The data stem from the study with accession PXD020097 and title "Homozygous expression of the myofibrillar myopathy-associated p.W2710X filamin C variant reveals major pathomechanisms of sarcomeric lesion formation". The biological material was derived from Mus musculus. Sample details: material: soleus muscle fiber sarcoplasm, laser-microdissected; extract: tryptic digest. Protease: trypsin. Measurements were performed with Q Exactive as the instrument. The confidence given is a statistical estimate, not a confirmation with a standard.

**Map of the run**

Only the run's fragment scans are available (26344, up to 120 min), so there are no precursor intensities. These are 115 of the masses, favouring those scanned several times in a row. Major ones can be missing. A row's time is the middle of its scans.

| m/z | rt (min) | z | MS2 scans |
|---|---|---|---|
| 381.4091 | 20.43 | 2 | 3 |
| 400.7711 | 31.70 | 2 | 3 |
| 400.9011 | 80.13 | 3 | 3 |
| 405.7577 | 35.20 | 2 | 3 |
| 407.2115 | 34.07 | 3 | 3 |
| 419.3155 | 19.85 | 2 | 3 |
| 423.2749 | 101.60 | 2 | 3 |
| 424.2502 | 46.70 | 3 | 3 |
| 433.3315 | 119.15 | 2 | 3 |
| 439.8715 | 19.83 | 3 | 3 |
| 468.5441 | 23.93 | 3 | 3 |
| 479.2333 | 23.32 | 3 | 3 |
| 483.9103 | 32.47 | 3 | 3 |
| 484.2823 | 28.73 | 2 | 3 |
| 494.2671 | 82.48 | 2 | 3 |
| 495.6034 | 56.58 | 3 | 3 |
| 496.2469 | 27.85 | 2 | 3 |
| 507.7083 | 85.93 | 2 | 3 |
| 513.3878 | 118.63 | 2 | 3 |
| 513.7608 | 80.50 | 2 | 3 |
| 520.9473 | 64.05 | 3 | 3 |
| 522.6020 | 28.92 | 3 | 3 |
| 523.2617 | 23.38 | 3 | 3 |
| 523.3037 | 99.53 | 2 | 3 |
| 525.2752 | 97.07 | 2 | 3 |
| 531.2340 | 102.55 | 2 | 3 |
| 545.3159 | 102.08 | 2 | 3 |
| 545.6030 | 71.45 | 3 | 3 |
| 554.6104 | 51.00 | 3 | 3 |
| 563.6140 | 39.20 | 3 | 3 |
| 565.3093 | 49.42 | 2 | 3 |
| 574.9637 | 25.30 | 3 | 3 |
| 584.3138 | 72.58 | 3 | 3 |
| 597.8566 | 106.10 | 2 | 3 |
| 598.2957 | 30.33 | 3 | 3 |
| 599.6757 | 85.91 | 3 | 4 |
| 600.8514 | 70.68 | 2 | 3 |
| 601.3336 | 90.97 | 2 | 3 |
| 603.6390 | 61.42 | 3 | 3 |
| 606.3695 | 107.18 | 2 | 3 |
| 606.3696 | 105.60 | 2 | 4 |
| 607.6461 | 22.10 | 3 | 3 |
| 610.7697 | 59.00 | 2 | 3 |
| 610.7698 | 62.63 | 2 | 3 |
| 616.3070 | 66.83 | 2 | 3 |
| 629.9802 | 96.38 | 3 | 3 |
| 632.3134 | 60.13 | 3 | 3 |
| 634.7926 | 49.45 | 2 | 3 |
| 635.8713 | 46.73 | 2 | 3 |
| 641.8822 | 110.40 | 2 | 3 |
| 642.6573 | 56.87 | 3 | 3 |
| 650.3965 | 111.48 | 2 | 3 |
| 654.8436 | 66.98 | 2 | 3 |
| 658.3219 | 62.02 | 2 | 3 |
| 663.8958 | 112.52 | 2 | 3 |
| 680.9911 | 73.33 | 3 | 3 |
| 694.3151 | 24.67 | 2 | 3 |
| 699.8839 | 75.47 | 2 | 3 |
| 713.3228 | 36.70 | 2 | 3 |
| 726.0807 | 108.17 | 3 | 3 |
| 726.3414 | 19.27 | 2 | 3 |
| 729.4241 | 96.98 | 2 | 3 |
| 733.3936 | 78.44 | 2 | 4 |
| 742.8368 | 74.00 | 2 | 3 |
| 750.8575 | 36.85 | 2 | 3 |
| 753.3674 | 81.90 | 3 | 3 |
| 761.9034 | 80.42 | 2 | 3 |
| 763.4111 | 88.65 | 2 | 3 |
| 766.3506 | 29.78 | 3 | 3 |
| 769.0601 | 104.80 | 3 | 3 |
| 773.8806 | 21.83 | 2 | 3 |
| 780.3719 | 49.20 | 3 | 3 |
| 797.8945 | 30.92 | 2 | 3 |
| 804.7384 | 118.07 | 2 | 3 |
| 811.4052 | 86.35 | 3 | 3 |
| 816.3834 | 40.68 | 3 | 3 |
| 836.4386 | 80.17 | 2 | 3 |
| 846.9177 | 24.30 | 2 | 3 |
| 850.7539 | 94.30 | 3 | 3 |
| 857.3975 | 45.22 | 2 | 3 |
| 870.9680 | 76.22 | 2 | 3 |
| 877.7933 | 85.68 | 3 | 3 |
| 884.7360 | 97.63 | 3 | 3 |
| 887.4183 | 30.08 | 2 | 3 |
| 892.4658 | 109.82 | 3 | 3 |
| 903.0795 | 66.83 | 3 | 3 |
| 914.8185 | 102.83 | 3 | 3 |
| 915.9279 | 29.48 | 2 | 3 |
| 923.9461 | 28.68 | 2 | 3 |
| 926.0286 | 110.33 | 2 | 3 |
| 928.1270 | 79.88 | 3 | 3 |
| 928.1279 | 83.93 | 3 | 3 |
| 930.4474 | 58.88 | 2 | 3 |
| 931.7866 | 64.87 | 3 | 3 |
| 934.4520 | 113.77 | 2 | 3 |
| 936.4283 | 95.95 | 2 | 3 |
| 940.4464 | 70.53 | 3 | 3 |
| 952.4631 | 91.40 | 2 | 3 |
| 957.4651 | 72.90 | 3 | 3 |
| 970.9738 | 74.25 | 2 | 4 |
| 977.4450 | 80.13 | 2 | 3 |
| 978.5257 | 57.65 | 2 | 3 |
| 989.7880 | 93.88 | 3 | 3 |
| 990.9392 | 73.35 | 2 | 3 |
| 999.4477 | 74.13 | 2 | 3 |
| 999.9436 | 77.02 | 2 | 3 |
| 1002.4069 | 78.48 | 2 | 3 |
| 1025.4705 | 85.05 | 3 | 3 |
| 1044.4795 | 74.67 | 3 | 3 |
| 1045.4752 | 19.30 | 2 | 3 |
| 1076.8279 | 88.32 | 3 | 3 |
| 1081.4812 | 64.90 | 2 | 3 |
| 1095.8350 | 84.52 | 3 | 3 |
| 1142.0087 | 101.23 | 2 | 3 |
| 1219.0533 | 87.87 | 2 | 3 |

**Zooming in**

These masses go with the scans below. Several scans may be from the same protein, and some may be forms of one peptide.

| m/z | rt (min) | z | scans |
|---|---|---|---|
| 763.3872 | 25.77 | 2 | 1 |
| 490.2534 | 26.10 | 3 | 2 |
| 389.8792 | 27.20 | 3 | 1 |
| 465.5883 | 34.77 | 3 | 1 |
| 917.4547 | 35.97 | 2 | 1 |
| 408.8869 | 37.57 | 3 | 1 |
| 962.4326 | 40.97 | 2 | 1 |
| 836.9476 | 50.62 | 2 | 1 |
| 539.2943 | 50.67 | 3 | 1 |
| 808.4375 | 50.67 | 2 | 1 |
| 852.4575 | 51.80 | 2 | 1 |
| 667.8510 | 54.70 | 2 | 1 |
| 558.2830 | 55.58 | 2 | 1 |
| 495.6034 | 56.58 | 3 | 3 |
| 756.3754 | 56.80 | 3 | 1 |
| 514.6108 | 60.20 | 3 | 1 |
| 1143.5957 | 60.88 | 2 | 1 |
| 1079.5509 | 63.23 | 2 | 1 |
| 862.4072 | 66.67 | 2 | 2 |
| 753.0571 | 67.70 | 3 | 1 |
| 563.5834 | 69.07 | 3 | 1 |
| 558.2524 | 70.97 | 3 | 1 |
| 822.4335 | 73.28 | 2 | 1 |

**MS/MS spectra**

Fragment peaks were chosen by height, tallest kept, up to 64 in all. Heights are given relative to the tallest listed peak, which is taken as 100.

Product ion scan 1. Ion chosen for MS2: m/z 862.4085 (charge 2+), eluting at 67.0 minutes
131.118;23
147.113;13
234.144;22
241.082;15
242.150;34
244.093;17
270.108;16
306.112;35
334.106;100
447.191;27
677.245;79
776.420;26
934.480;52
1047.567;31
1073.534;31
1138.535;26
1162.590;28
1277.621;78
Interpretation: [+57.0215]-M[+15.9949]EIDDLASNVETVSK
ID confidence: fair, 70%
Lower-ranked matches: n/a
Peak annotations: b2 = 334.11 | b5 = 677.25 | y12 = 1277.62 | y9 = 934.48 | a2 = 306.11 | y10 = 1047.57 | y11 = 1162.59 | b3 = 447.19 | y7 = 776.42 | y2 = 234.14 | b2-CH4SO = 270.11 | y1 = 147.11

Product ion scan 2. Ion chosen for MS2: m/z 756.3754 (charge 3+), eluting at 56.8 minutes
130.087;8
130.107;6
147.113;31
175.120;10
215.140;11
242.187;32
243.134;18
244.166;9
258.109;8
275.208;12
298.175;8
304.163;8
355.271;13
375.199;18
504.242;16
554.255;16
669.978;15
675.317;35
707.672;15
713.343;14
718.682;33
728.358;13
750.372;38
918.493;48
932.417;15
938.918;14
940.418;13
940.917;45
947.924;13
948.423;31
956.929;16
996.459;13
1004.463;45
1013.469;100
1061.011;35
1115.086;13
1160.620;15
Interpretation: IKLEQQVDDLEGSLEQEKK with a calcium ion in place of two protons (+37.947 Da); the site is not settled
ID confidence: tentative, 40%
Lower-ranked matches: n/a
Peak annotations: y17++ = 1013.47 | y8 = 918.49 | y17-H2O++ = 1004.46 | prec-H2O+++ = 750.37 | b11++ = 675.32 | b18++ = 1061.01 | y18+++ = 718.68 | b2 = 242.19 | y1 = 147.11 | y16-NH3++ = 948.42 | int. LE = 243.13 | y16++ = 956.93 | b9++ = 554.26 | y10 = 1160.62 | y16-H2O++ = 947.92 | b3 = 355.27 | y2 = 275.21 | int. LE-CO = 215.14 | int. EQ = 258.11 | y1-NH3 = 130.09

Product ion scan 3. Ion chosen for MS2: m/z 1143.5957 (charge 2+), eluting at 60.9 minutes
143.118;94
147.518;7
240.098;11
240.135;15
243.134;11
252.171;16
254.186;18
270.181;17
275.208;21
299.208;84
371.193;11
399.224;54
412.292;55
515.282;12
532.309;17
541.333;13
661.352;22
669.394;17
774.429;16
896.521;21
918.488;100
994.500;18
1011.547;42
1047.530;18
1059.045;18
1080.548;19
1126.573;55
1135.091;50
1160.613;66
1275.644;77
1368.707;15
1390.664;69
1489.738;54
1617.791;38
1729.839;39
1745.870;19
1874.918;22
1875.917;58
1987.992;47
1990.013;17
Interpretation: [+57.0215]-IKLEQQVDDLEGSLEQEKK
ID confidence: fair, 70%
Lower-ranked matches: n/a
Peak annotations: y8 = 918.49 | a1 = 143.12 | b2 = 299.21 | y11 = 1275.64 | y12 = 1390.66 | y10 = 1160.61 | b3 = 412.29 | b9 = 1126.57 | y13 = 1489.74 | prec-NH3++ = 1135.09 | y17 = 1987.99 | b8 = 1011.55 | y14 = 1617.79 | y5 = 661.35 | y16 = 1874.92 | y2 = 275.21 | b7 = 896.52 | y15 = 1745.87 | y9 = 1047.53 | y17++ = 994.50 | b5 = 669.39 | y4 = 532.31 | y6 = 774.43 | b11 = 1368.71 | b4 = 541.33 | y4-NH3 = 515.28 | int. LE = 243.13 | int. LEQ = 371.19

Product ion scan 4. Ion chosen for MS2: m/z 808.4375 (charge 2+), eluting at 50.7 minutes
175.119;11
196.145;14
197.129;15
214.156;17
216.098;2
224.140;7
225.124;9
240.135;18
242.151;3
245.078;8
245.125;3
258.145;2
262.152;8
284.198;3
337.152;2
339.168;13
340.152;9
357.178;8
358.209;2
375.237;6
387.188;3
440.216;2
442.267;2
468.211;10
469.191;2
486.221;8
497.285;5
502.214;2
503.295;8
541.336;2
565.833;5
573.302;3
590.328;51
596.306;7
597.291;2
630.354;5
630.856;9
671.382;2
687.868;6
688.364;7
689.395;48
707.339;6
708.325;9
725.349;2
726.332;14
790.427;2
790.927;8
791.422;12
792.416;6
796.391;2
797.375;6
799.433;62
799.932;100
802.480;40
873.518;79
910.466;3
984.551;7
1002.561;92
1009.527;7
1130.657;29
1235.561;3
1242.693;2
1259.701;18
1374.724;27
Interpretation: QLDEKEALVSQLSR
ID confidence: firm, 99%
Lower-ranked matches: n/a
Peak annotations: prec-NH3++ = 799.93 | y9 = 1002.56 | y8 = 873.52 | prec-H2O++ = 799.43 | y5 = 590.33 | y6 = 689.40 | y7 = 802.48 | y10 = 1130.66 | y12 = 1374.72 | y11 = 1259.70 | int. EK-H2O = 240.14 | a2 = 214.16 | b6-NH3 = 726.33 | b3-H2O = 339.17 | y1 = 175.12 | b4-H2O = 468.21 | b2-NH3 = 225.12 | b3-NH3 = 340.15 | y2 = 262.15 | b3 = 357.18 | b4 = 486.22 | y4 = 503.30 | int. DE = 245.08 | b2-H2O = 224.14 | y9-H2O = 984.55 | b5-H2O = 596.31 | y12++ M+1 = 688.36 | b9-NH3 = 1009.53 | y12++ = 687.87 | y3 = 375.24 | b7-NH3 = 797.38 | y10++ = 565.83 | y11++ = 630.35 | b2 = 242.15 | y5-NH3 = 573.30 | int. EKE = 387.19 | y2-NH3 = 245.13 | int. ALV = 284.20 | b6-H2O = 725.35 | b7-H2O = 796.39 | int. EK = 258.15 | y6-H2O = 671.38 | int. DEKE = 502.21 | b5-NH3 = 597.29 | int. KEAL = 442.27 | int. SQ = 216.10 | b4-NH3 = 469.19 | y3-NH3 = 358.21

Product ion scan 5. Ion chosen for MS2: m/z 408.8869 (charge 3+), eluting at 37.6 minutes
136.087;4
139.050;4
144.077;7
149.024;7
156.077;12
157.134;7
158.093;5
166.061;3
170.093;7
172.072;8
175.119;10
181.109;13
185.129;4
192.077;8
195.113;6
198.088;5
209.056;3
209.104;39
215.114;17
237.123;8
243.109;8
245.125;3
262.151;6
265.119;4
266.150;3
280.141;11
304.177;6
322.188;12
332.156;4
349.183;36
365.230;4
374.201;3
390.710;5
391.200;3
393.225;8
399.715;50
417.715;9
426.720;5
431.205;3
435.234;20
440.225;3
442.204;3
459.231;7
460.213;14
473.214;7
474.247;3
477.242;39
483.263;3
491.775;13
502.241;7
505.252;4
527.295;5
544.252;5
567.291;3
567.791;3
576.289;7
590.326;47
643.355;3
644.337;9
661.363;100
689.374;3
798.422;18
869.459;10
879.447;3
Interpretation: [+57.0215]-NALAHALQSSR
ID confidence: good, 90%
Lower-ranked matches: n/a
Peak annotations: y6 = 661.36 | y7++ = 399.72 | y5 = 590.33 | y4 = 477.24 | int. AH = 209.10 | y3 = 349.18 | y8++ = 435.23 | y7 = 798.42 | a2 = 215.11 | y4-NH3 = 460.21 | y9++ = 491.78 | int. AH-CO = 181.11 | int. LAH = 322.19 | int. AHA = 280.14 | y1 = 175.12 | y8 = 869.46 | y6-NH3 = 644.34 | int. ALAH = 393.23 | b2 = 243.11 | b1 = 172.07 | a1 = 144.08 | y4-H2O = 459.23 | int. AL-CO = 157.13 | y2 = 262.15 | y1-NH3 = 158.09 | y10++ = 527.30 | y8-NH3++ = 426.72 | y7-H2O++ = 390.71 | int. AL = 185.13 | y3-NH3 = 332.16 | y2-NH3 = 245.13 | y6-H2O = 643.36 | y7-NH3++ = 391.20 | y9-NH3++ = 483.26

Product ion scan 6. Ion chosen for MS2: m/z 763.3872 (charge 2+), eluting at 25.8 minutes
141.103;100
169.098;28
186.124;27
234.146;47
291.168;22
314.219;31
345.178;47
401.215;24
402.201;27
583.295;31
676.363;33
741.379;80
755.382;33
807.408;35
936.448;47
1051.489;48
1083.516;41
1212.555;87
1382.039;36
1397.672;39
Interpretation: [+57.0215]-KKEFEMSNLQSK
ID confidence: fair, 70%
Lower-ranked matches: n/a
Peak annotations: y10 = 1212.56 | b8 = 1051.49 | y2 = 234.15 | y8 = 936.45 | y3-NH3 = 345.18 | y9 = 1083.52 | y7 = 807.41 | y6 = 676.36 | b2 = 314.22 | b1 = 186.12

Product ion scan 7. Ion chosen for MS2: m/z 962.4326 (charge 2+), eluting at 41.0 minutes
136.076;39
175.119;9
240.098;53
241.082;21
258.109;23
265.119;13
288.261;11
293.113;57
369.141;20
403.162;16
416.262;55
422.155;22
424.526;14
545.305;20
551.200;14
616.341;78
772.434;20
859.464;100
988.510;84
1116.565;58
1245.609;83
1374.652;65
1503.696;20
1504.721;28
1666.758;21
Interpretation: EQYEEEQESK[+27.9949]AELQR
ID confidence: good, 90%
Lower-ranked matches: n/a
Peak annotations: y7 = 859.46 | y8 = 988.51 | y10 = 1245.61 | y5 = 616.34 | y11 = 1374.65 | y9 = 1116.57 | int. YE = 293.11 | y3 = 416.26 | b2-H2O = 240.10 | Y immonium = 136.08 | b2 = 258.11 | int. YEE = 422.16 | b2-NH3 = 241.08 | y13 = 1666.76 | y4 = 545.31 | y12 = 1503.70 | y6 = 772.43 | b3-H2O = 403.16 | int. YEEE = 551.20 | int. YE-CO = 265.12 | y1 = 175.12

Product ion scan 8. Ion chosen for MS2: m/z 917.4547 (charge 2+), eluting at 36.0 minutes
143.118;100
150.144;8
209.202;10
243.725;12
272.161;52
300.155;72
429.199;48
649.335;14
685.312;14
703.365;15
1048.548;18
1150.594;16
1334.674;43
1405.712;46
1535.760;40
Interpretation: [+57.0215]-LEEAGGATSAQIEMNKK
ID confidence: tentative, 40%
Lower-ranked matches: n/a
Peak annotations: a1 = 143.12 | b2 = 300.16 | a2 = 272.16 | b3 = 429.20 | y14 = 1405.71 | y13 = 1334.67 | y9 = 1048.55 | y14++ = 703.37 | b7 = 685.31 | y5 = 649.34

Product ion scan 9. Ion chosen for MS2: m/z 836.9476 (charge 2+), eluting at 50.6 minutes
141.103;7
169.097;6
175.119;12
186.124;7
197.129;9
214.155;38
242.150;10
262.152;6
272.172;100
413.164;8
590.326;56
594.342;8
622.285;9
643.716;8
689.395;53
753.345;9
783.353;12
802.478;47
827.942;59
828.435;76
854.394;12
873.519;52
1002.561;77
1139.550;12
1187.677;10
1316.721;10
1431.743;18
Against scan 4, the neutral mass is about 57.02 Da heavier. Shared peaks include scan 4's b2, y1, y2, y5, y6, y7, y8 and y9. Shifted by that mass, divided by the ion's charge: that scan's y10 to 1187.68, y10++ to 594.34, y11 to 1316.72, y12 to 1431.74.
Interpretation: QLDEK[+57.0215]EALVSQLSR
ID confidence: fair, 75%
Lower-ranked matches: n/a
Peak annotations: y9 = 1002.56 | prec-NH3++ = 828.44 | prec-H2O++ = 827.94 | y5 = 590.33 | y6 = 689.40 | y8 = 873.52 | y7 = 802.48 | a2 = 214.16 | y12 = 1431.74 | b6-NH3 = 783.35 | b7-NH3 = 854.39 | y1 = 175.12 | y10 = 1187.68 | b2 = 242.15 | y11 = 1316.72 | y10++ = 594.34 | y2 = 262.15

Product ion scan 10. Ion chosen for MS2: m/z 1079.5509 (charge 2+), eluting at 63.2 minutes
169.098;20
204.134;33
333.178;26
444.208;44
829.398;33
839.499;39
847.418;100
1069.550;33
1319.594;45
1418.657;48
Interpretation: IKLEQQVDDLEGSLEQEK[+57.0215]
ID confidence: speculative, 25%
Lower-ranked matches: IKLEQQVDDLEGSLEQE[+57.0215]K, speculative, 10%
Peak annotations under the best match: y7 = 847.42 | y12 = 1418.66 | y11 = 1319.59 | y3-NH3 = 444.21 | b7 = 839.50 | b9 = 1069.55 | y7-H2O = 829.40 | y1 = 204.13 | y2 = 333.18

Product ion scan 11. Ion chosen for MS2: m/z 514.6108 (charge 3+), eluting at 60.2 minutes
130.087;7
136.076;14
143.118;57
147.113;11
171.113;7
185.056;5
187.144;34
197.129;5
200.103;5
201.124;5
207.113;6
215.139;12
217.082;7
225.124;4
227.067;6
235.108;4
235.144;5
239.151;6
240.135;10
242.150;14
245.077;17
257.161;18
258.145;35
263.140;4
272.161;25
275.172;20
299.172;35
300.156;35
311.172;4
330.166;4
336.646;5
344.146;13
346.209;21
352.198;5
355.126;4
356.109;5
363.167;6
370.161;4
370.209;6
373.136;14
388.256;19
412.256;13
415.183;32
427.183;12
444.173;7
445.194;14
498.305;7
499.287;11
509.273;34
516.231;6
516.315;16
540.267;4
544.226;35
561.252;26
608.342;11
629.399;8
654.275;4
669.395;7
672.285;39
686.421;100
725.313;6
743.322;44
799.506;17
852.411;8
Interpretation: [+57.0215]-IEDEQAIGIQLQK
ID confidence: good, 90%
Lower-ranked matches: n/a
Peak annotations: y6 = 686.42 | a1 = 143.12 | b6 = 743.32 | b5 = 672.29 | b2 = 300.16 | y2-NH3 = 258.15 | int. GIQ = 299.17 | b4 = 544.23 | b3 = 415.18 | a2 = 272.16 | y2 = 275.17 | y3 = 388.26 | y2-H2O = 257.16 | y7 = 799.51 | int. ED = 245.08 | y4 = 516.32 | int. DEQ = 373.14 | int. IQ = 242.15 | int. IGIQ = 412.26 | y1 = 147.11 | y4-NH3 = 499.29 | y5 = 629.40 | int. DEQA = 444.17 | b1 = 171.11 | int. ED-CO = 217.08 | y6-NH3 = 669.40 | y4-H2O = 498.31 | y1-NH3 = 130.09 | int. QLQ = 370.21 | b6-H2O = 725.31 | int. ED-H2O = 227.07 | a4 = 516.23 | int. QA = 200.10 | b5-H2O = 654.28 | int. DEQ-H2O = 355.13

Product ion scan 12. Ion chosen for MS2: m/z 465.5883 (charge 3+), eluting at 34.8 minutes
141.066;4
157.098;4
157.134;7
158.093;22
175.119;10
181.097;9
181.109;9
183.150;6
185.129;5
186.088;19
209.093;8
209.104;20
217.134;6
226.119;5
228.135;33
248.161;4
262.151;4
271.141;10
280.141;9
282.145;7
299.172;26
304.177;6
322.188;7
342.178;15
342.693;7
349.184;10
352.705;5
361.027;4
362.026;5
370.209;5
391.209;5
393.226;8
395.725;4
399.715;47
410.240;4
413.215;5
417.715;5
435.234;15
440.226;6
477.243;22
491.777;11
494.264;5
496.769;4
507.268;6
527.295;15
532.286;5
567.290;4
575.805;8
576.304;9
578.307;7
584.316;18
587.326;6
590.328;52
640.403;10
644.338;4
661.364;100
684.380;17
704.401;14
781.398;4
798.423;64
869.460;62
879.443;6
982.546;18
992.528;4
Against scan 5, this peptide measures about 170.10 Da heavier. The peaks in common include that scan's y5, y6, y7, y7++, y8, y8++, y9++ and y10++. Moved by the same mass: scan 5's b1 to 342.18 (b3 here), b2 to 413.22 (b4 here).
Interpretation: AK[+27.9949]NALAHALQSSR
ID confidence: good, 85%
Lower-ranked matches: [+27.9949]-AKNALAHALQSSR, speculative, 5%
Peak annotations under the best match: y6 = 661.36 | y7 = 798.42 | y8 = 869.46 | y5 = 590.33 | y7++ = 399.72 | b2 = 228.14 | b6++ = 299.17 | y4 = 477.24 | y1-NH3 = 158.09 | int. AH = 209.10 | int. NA = 186.09 | y11++ = 584.32 | y9 = 982.55 | y10++ = 527.30 | b3 = 342.18 | y8++ = 435.23 | y9++ = 491.78 | y3 = 349.18 | y1 = 175.12 | int. K[+27.9949]N = 271.14 | int. AHA = 280.14 | y11-NH3++ M+1 = 576.30 | int. AH-CO = 181.11 | y11-NH3++ = 575.81 | int. ALAH = 393.23 | int. LAH = 322.19 | int. AL-CO = 157.13 | int. NALA = 370.21 | b4 = 413.22 | int. AL = 185.13 | y6-NH3 = 644.34 | y2 = 262.15 | y7-NH3 = 781.40

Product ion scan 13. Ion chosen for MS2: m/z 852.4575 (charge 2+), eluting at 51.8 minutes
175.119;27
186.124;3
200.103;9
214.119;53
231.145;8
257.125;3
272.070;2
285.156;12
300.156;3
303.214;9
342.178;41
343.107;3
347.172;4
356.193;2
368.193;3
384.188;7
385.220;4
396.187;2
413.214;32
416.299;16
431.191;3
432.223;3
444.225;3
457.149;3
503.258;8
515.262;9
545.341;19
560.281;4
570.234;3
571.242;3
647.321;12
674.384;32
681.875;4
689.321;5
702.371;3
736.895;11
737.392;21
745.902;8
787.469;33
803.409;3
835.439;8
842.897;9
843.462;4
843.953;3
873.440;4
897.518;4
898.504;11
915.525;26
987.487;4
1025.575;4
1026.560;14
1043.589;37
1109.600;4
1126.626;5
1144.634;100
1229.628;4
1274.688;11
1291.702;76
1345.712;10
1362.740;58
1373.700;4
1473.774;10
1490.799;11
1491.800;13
Interpretation: GK[+27.9949]QAFTQQIEELKR
ID confidence: fair, 80%
Lower-ranked matches: [+27.9949]-GKQAFTQQIEELKR, speculative, 5%
Peak annotations under the best match: y9 = 1144.63 | y10 = 1291.70 | y11 = 1362.74 | b2 = 214.12 | b3 = 342.18 | y8 = 1043.59 | y6 = 787.47 | y5 = 674.38 | b4 = 413.21 | y1 = 175.12 | y7 = 915.53 | y12-NH3++ = 737.39 | y4 = 545.34 | y3 = 416.30 | y8-NH3 = 1026.56 | y12 M+1 = 1491.80 | int. K[+27.9949]Q = 285.16 | y7-NH3 = 898.50 | y12 = 1490.80 | y12-H2O++ = 736.90 | y12-NH3 = 1473.77 | y11-NH3 = 1345.71 | y2 = 303.21 | int. QA = 200.10 | y12++ = 745.90 | int. K[+27.9949]QAF = 503.26 | y9-H2O = 1126.63 | b5 = 560.28 | y7-H2O = 897.52 | a4 = 385.22 | y11++ = 681.88 | y8-H2O = 1025.58 | int. QAF = 347.17 | prec-NH3++ = 843.95 | a2 = 186.12 | int. QQ = 257.13 | b4-NH3 = 396.19 | int. K[+27.9949]QA = 356.19

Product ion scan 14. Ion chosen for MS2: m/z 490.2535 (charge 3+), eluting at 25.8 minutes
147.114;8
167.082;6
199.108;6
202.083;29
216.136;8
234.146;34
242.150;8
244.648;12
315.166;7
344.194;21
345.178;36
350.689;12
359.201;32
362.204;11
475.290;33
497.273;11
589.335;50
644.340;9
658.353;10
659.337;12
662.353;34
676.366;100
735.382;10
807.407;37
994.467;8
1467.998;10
Interpretation: KKEFEMSNLQSK
ID confidence: firm, 99%
Lower-ranked matches: n/a
Peak annotations: y6 = 676.37 | y5 = 589.34 | y7 = 807.41 | y3-NH3 = 345.18 | b5 = 662.35 | y2 = 234.15 | y4 = 475.29 | int. SN = 202.08 | y3-H2O = 344.19 | y6-NH3 = 659.34 | y3 = 362.20 | y6-H2O = 658.35 | b5-H2O = 644.34 | y2-H2O = 216.14 | b8 = 994.47 | y1 = 147.11 | int. LQ = 242.15 | int. SNL = 315.17

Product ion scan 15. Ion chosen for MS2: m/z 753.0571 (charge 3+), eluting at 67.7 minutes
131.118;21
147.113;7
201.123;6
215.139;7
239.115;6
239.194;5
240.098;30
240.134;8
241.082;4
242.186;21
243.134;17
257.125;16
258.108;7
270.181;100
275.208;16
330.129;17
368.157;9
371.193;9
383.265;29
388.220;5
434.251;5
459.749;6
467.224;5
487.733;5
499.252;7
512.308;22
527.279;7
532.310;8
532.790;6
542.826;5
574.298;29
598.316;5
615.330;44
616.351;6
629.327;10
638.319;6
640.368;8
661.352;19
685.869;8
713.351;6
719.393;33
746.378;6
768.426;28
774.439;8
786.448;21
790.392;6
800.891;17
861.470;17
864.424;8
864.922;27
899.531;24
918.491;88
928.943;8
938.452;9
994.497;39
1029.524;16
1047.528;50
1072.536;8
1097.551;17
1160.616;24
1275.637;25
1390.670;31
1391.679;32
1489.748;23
Interpretation: [+27.9949]-IKLEQQVDDLEGSLEQEKK
ID confidence: fair, 70%
Lower-ranked matches: IK[+27.9949]LEQQVDDLEGSLEQEKK, speculative, 15%
Peak annotations under the best match: b2 = 270.18 | y8 = 918.49 | y9 = 1047.53 | y17++ = 994.50 | y12 M+1 = 1391.68 | y12 = 1390.67 | int. EQ-H2O = 240.10 | b3 = 383.27 | b6 = 768.43 | y15-NH3++ = 864.92 | y11 = 1275.64 | y10 = 1160.62 | y13 = 1489.75 | b4 = 512.31 | a2 = 242.19 | y5 = 661.35 | b9 = 1097.55 | y7 = 861.47 | int. VDD = 330.13 | y14-NH3++ = 800.89 | int. LE = 243.13 | y9-H2O = 1029.52 | int. QQ = 257.13 | y2 = 275.21 | y11-H2O++ = 629.33 | int. LEQ = 371.19 | y6 = 774.44 | y15-H2O++ = 864.42 | y16-H2O++ = 928.94 | b5 = 640.37 | y4 = 532.31 | int. EQ = 258.11 | int. LEQQ = 499.25 | y1 = 147.11 | int. LE-CO = 215.14 | int. SL = 201.12 | y8++ = 459.75 | b14-NH3++ = 790.39 | b7++ = 434.25

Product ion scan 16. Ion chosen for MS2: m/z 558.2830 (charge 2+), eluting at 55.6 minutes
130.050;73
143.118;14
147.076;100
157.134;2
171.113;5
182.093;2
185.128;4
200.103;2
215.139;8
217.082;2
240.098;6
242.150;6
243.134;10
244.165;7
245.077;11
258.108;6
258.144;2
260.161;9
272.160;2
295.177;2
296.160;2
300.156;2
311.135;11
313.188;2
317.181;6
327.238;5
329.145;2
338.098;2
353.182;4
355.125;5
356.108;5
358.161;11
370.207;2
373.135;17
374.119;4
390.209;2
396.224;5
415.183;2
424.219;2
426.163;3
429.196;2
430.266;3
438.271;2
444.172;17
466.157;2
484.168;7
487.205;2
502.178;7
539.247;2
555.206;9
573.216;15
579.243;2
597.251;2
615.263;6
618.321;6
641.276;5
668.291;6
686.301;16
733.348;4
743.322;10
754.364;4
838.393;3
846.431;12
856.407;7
Interpretation: IEDEQAIGIQ
ID confidence: firm, 99%
Lower-ranked matches: n/a
Peak annotations: y1 = 147.08 | y1-NH3 = 130.05 | int. DEQA = 444.17 | int. DEQ = 373.14 | b6 = 686.30 | int. IG-CO = 143.12 | int. ED = 245.08 | int. EQA-H2O = 311.14 | b3 = 358.16 | b2 = 243.13 | y2 = 260.16 | a2 = 215.14 | int. EDEQ = 502.18 | b8 = 856.41 | y2-H2O = 242.15 | int. EQ-H2O = 240.10 | y3 = 317.18 | b6-H2O = 668.29 | int. EQ = 258.11 | b5 = 615.26 | int. DEQ-H2O = 355.13 | int. IG = 171.11 | int. EDE-H2O = 356.11 | int. AI = 185.13 | int. EDE = 374.12 | y4 = 430.27 | b8-H2O = 838.39 | int. ED-CO = 217.08 | int. QAI = 313.19 | b4 = 487.21 | int. AI-CO = 157.13 | int. EQA = 329.15 | int. QA = 200.10 | int. QAIG = 370.21 | y3-NH3 = 300.16 | b5-H2O = 597.25

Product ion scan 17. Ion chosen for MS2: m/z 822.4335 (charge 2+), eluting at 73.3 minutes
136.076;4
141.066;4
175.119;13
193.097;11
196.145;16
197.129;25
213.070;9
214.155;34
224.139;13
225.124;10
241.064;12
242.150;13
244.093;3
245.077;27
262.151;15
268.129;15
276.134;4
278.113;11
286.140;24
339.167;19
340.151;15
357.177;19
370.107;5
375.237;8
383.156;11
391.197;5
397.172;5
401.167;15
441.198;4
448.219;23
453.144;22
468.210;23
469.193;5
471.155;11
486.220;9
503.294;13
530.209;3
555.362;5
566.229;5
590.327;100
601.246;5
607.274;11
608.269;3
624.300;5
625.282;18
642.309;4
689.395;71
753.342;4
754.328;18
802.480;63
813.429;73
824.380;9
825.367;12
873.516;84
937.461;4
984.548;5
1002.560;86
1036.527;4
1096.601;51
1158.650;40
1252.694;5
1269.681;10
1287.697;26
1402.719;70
Compared with scan 4, the neutral mass is about 27.99 Da heavier. Shared peaks include scan 4's y2, y3, y4, y5, y6, y7, y8 and y9. Moved by the same mass: that scan's y10 to 1158.65, y11 to 1287.70, y12 to 1402.72.
Interpretation: QLDEK[+27.9949]EALVSQLSR
ID confidence: good, 90%
Lower-ranked matches: n/a
Peak annotations: y5 = 590.33 | y9 = 1002.56 | y8 = 873.52 | prec-H2O++ = 813.43 | y6 = 689.40 | y12 = 1402.72 | y7 = 802.48 | y10 = 1158.65 | a2 = 214.16 | int. DE = 245.08 | y11 = 1287.70 | int. EK[+27.9949] = 286.14 | b4-H2O = 468.21 | b3-H2O = 339.17 | b3 = 357.18 | b5-NH3 = 625.28 | b6-NH3 = 754.33 | y2 = 262.15 | int. EK[+27.9949]-H2O = 268.13 | int. DEK[+27.9949] = 401.17 | b3-NH3 = 340.15 | b2-H2O = 224.14 | b2 = 242.15 | y4 = 503.29 | y1 = 175.12 | b7-NH3 = 825.37 | int. DEK[+27.9949]-H2O = 383.16 | b2-NH3 = 225.12 | y11-H2O = 1269.68 | b7-H2O = 824.38 | b4 = 486.22 | y3 = 375.24 | b5-H2O = 624.30 | y9-H2O = 984.55 | b4-NH3 = 469.19 | b8-H2O = 937.46 | b5 = 642.31 | b6-H2O = 753.34 | b9-H2O = 1036.53 | int. DEK[+27.9949]E = 530.21

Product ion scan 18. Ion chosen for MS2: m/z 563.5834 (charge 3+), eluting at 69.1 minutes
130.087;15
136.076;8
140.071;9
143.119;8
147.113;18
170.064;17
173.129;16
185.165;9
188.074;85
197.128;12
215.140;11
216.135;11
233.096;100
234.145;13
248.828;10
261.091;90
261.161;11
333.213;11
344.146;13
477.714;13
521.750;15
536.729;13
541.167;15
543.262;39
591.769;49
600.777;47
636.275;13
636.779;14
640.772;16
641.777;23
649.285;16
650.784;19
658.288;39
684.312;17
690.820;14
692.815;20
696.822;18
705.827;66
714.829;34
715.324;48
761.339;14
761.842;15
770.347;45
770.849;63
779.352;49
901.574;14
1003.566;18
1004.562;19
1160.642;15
Interpretation: MEIDDLASNVETVSK with a calcium ion in place of two protons (+37.947 Da) (unlocalised)
ID confidence: good, 90%
Lower-ranked matches: n/a
Peak annotations: a2 = 233.10 | b2 = 261.09 | y13-H2O++ = 705.83 | y11-H2O++ = 591.77 | y14++ = 779.35 | y11++ = 600.78 | b7-H2O = 770.35 | y10++ = 543.26 | y12++ = 658.29 | y13++ = 714.83 | y1 = 147.11 | y12-H2O++ = 649.29 | y1-NH3 = 130.09 | int. IDD = 344.15 | y2 = 234.15 | y9-H2O++ = 477.71 | y3 = 333.21 | y2-H2O = 216.14

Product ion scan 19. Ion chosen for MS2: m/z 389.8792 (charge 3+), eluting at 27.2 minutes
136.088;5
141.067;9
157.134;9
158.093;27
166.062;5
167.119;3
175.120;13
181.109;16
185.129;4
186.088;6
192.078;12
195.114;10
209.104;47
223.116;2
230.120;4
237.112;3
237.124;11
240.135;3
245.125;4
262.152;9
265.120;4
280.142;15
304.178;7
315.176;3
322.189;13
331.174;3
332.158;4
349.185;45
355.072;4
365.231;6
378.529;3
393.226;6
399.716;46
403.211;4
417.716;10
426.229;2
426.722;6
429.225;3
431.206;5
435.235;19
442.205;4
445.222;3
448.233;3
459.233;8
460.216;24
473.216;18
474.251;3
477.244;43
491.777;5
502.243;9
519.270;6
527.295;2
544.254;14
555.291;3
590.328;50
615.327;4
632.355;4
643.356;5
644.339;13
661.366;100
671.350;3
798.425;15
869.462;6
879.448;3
Compared with scan 5, the neutral mass is about 57.02 Da lighter. The peaks in common include scan 5's y5, y6, y7, y7++, y8, y8++, y9++ and y10++. Shifted by that mass: that scan's b2 to 186.09.
Interpretation: NALAHALQSSR
ID confidence: firm, 99%
Lower-ranked matches: n/a
Peak annotations: y6 = 661.37 | y5 = 590.33 | int. AH = 209.10 | y7++ = 399.72 | y3 = 349.19 | y4 = 477.24 | a2 = 158.09 | y4-NH3 = 460.22 | y8++ = 435.24 | int. AH-CO = 181.11 | y7 = 798.43 | int. AHA = 280.14 | y1 = 175.12 | int. LAH = 322.19 | y6-NH3 = 644.34 | y2 = 262.15 | int. AL-CO = 157.13 | y4-H2O = 459.23 | int. ALAH = 393.23 | y8 = 869.46 | b2 = 186.09 | y8-NH3++ = 426.72 | y9++ = 491.78 | y6-H2O = 643.36 | y4-H2O++ = 230.12 | y2-NH3 = 245.13 | y3-NH3 = 332.16 | int. AL = 185.13 | y3-H2O = 331.17 | y8-H2O++ = 426.23 | y10++ = 527.30

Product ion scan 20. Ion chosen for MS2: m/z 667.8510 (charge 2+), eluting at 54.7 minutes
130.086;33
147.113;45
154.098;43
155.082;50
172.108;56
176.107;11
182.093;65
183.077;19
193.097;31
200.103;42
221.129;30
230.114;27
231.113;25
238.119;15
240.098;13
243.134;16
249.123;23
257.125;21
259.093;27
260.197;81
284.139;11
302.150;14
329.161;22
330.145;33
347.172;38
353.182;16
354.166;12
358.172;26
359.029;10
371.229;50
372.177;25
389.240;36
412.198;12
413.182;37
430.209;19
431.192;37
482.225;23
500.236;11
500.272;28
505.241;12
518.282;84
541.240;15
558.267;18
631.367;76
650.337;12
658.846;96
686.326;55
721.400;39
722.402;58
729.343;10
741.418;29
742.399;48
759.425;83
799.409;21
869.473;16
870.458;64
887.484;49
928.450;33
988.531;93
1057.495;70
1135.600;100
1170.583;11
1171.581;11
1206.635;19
Interpretation: QAFTQQIEELK
ID confidence: firm, 99%
Lower-ranked matches: n/a
Peak annotations: y9 = 1135.60 | prec-H2O++ = 658.85 | y8 = 988.53 | y4 = 518.28 | y6 = 759.43 | y2 = 260.20 | y5 = 631.37 | b9-H2O = 1057.50 | b2-H2O = 182.09 | y7-NH3 = 870.46 | a2 = 172.11 | b6-H2O = 686.33 | y3-H2O = 371.23 | y7 = 887.48 | y6-NH3 = 742.40 | y1 = 147.11 | b2 = 200.10 | b3 = 347.17 | b4-NH3 = 431.19 | y3 = 389.24 | y1-NH3 = 130.09 | b8-H2O = 928.45 | b3-NH3 = 330.15 | int. FT-CO = 221.13 | y6-H2O = 741.42 | y4-H2O = 500.27 | int. TQ = 230.11 | int. EE = 259.09 | int. TQQ = 358.17 | int. IEE = 372.18 | int. FT-H2O = 231.11 | int. FT = 249.12 | b3-H2O = 329.16 | b7-H2O = 799.41 | int. QQ = 257.13 | b4-H2O = 430.21 | y10 = 1206.64 | b2-NH3 = 183.08 | b5-H2O = 558.27 | int. IE = 243.13 | y7-H2O = 869.47 | int. IEE-H2O = 354.17 | int. FTQQ = 505.24 | int. QIEE = 500.24 | b10-H2O M+1 = 1171.58 | b10-H2O = 1170.58

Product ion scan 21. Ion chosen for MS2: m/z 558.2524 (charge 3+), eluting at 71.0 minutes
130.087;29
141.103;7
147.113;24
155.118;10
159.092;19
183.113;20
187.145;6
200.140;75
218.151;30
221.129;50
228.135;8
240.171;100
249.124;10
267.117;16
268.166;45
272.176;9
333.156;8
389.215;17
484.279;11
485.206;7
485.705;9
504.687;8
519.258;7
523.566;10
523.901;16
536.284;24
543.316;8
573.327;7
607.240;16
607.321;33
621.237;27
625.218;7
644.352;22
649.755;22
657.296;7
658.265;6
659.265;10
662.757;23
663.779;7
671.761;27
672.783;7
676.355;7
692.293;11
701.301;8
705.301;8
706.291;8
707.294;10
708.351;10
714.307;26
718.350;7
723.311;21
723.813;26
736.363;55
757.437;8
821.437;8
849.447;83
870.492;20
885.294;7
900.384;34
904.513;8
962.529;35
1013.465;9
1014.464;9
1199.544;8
Interpretation: NLTEEMAGLDETIAK + a calcium ion in place of two protons (+37.947 Da) (site open)
ID confidence: tentative, 40%
Lower-ranked matches: n/a
Peak annotations: a2 = 200.14 | y2 = 218.15 | y1-NH3 = 130.09 | y13-H2O++ = 714.31 | y13++ M+1 = 723.81 | y1 = 147.11 | y13++ = 723.31 | y5-H2O = 543.32 | b2 = 228.14 | y6 = 676.36 | y12-H2O++ = 663.78 | y12++ = 672.78 | b5 = 625.22

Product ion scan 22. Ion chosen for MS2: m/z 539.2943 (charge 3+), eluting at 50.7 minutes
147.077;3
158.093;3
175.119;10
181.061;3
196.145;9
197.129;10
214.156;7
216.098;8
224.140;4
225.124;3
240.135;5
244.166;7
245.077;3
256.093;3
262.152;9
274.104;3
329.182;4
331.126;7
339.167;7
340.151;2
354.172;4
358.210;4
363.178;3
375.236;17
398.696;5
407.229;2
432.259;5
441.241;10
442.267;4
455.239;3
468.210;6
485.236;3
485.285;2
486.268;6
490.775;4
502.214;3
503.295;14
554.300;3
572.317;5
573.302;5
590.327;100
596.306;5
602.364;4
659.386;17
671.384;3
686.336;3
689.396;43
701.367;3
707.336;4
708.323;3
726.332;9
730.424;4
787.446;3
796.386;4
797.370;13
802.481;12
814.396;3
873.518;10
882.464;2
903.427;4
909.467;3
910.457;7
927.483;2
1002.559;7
The same neutral mass as scan 4, in a different charge state and at about the same time. Recurring here: scan 4's y2, y3, y4, y5, y6, y7, y8 and y9.
Interpretation: QLDEKEALVSQLSR
ID confidence: firm, 99%
Lower-ranked matches: n/a
Peak annotations: y5 = 590.33 | y6 = 689.40 | y3 = 375.24 | y4 = 503.30 | b7-NH3 = 797.37 | y7 = 802.48 | y8 = 873.52 | y1 = 175.12 | y2 = 262.15 | b6-NH3 = 726.33 | int. SQ = 216.10 | y9 = 1002.56 | a2 = 214.16 | b3-H2O = 339.17 | b8-NH3 = 910.46 | y4-NH3 = 486.27 | b4-H2O = 468.21 | y5-H2O = 572.32 | y5-NH3 = 573.30 | b7-H2O++ = 398.70 | b5-H2O = 596.31 | b7-H2O = 796.39 | int. KEAL = 442.27 | y3-NH3 = 358.21 | b2-H2O = 224.14 | a3 = 329.18 | b8-H2O++ = 455.24 | int. DE = 245.08 | b8-H2O = 909.47 | y6-H2O = 671.38 | y1-NH3 = 158.09 | b7 = 814.40 | b2-NH3 = 225.12 | b6-H2O++ = 363.18 | int. DEKE = 502.21 | b8 = 927.48 | y4-H2O = 485.29 | b3-NH3 = 340.15

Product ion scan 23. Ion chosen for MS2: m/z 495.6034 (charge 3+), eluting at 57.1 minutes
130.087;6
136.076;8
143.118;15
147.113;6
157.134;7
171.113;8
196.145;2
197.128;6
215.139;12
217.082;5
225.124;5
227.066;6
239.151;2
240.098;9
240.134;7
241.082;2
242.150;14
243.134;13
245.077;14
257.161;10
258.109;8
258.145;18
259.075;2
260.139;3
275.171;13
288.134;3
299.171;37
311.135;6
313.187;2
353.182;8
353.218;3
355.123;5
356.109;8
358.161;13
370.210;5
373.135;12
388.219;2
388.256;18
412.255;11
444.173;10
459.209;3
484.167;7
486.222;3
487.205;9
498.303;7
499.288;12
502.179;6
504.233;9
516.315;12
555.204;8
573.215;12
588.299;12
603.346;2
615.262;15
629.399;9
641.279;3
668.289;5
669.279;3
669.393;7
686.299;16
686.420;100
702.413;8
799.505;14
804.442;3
Compared with scan 11, the neutral mass is about 57.02 Da lighter. The peaks in common include scan 11's y1, y2, y3, y4, y5, y6 and y7. Shifted by that mass: that scan's b2 to 243.13, b3 to 358.16, b4 to 487.21, b5 to 615.26, b6 to 686.30.
Interpretation: IEDEQAIGIQLQK
ID confidence: firm, 99%
Lower-ranked matches: n/a
Peak annotations: y6 = 686.42 | int. GIQ = 299.17 | y2-NH3 = 258.15 | y3 = 388.26 | b6 = 686.30 | int. IG-CO = 143.12 | b5 = 615.26 | int. IQ = 242.15 | y7 = 799.51 | int. ED = 245.08 | b3 = 358.16 | b2 = 243.13 | y2 = 275.17 | int. DEQ = 373.14 | a2 = 215.14 | y4 = 516.32 | y4-NH3 = 499.29 | int. IGIQ = 412.26 | y2-H2O = 257.16 | int. DEQA = 444.17 | y5 = 629.40 | b4 = 487.21 | int. EQ-H2O = 240.10 | int. EQ = 258.11 | int. IG = 171.11 | y4-H2O = 498.30 | y6-NH3 = 669.39 | int. EDEQ = 502.18 | int. ED-H2O = 227.07 | y1 = 147.11 | y1-NH3 = 130.09 | b6-H2O = 668.29 | int. ED-CO = 217.08 | int. QLQ = 370.21 | b2-H2O = 225.12 | int. DEQ-H2O = 355.12 | b6-NH3 = 669.28 | a4 = 459.21 | int. QAI = 313.19

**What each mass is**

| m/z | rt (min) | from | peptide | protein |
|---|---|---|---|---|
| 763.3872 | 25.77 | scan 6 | [+57.0215]-KKEFEMSNLQSK (uncertain) | Myh2 (or a close relative), if the peptide is right |
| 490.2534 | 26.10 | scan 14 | KKEFEMSNLQSK | Myh2 (or a close relative) |
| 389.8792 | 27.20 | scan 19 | NALAHALQSSR | Myh2 (or a close relative) |
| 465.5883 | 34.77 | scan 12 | AK[+27.9949]NALAHALQSSR (site uncertain) | Myh2 (or a close relative) |
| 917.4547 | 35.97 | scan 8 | [+57.0215]-LEEAGGATSAQIEMNKK (only a guess) | Myh2 (or a close relative), if the peptide is right |
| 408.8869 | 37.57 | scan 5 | [+57.0215]-NALAHALQSSR | Myh2 (or a close relative) |
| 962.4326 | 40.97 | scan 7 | EQYEEEQESK[+27.9949]AELQR | Myh2 |
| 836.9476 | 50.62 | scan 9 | QLDEK[+57.0215]EALVSQLSR (uncertain) | Myh2, if the peptide is right |
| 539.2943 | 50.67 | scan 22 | QLDEKEALVSQLSR | Myh2 |
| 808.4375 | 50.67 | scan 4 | QLDEKEALVSQLSR | Myh2 |
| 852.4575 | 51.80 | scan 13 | GK[+27.9949]QAFTQQIEELKR (site uncertain) | Myh2 (or a close relative) |
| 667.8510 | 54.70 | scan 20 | QAFTQQIEELK | Myh2 (or a close relative) |
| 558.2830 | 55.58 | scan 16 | IEDEQAIGIQ | Myh2 |
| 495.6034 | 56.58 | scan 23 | IEDEQAIGIQLQK | Myh2 |
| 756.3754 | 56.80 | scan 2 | IKLEQQVDDLEGSLEQEKK and a calcium ion in place of two protons (+37.947 Da), position not fixed by the fragments (only a guess) | Myh2 (or a close relative), if the peptide is right |
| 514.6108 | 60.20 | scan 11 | [+57.0215]-IEDEQAIGIQLQK | Myh2 |
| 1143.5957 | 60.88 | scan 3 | [+57.0215]-IKLEQQVDDLEGSLEQEKK (uncertain) | Myh2 (or a close relative), if the peptide is right |
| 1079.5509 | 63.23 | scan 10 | IKLEQQVDDLEGSLEQEK[+57.0215] (only a guess) | Myh2 (or a close relative), if the peptide is right |
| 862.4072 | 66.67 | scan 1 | [+57.0215]-M[+15.9949]EIDDLASNVETVSK (uncertain) | Myh2, if the peptide is right |
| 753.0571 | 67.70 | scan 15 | [+27.9949]-IKLEQQVDDLEGSLEQEKK (site uncertain) | Myh2 (or a close relative) |
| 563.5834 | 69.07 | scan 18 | MEIDDLASNVETVSK plus a calcium ion in place of two protons (+37.947 Da), site not determined | Myh2 |
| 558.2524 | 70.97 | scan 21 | NLTEEMAGLDETIAK and a calcium ion in place of two protons (+37.947 Da), position not fixed by the fragments (only a guess) | Myh2 (or a close relative), if the peptide is right |
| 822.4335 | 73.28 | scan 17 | QLDEK[+27.9949]EALVSQLSR | Myh2 |

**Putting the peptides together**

- Scans 4, 5, 7, 11, 12, 13, 14, 15, 16, 17, 18, 19, 20, 22 and 23: 11 peptides of Myosin-2 (Myh2, G3UW82). These scans cover residues 1032-1050, 1089-1113, 1233-1247, 1297-1324, 1332-1344 and 1352-1366 of its 1942 residues. 6 of the peptides could also come from a close relative. Scans 1, 2, 3, 6, 8, 9, 10 and 21 may belong here too.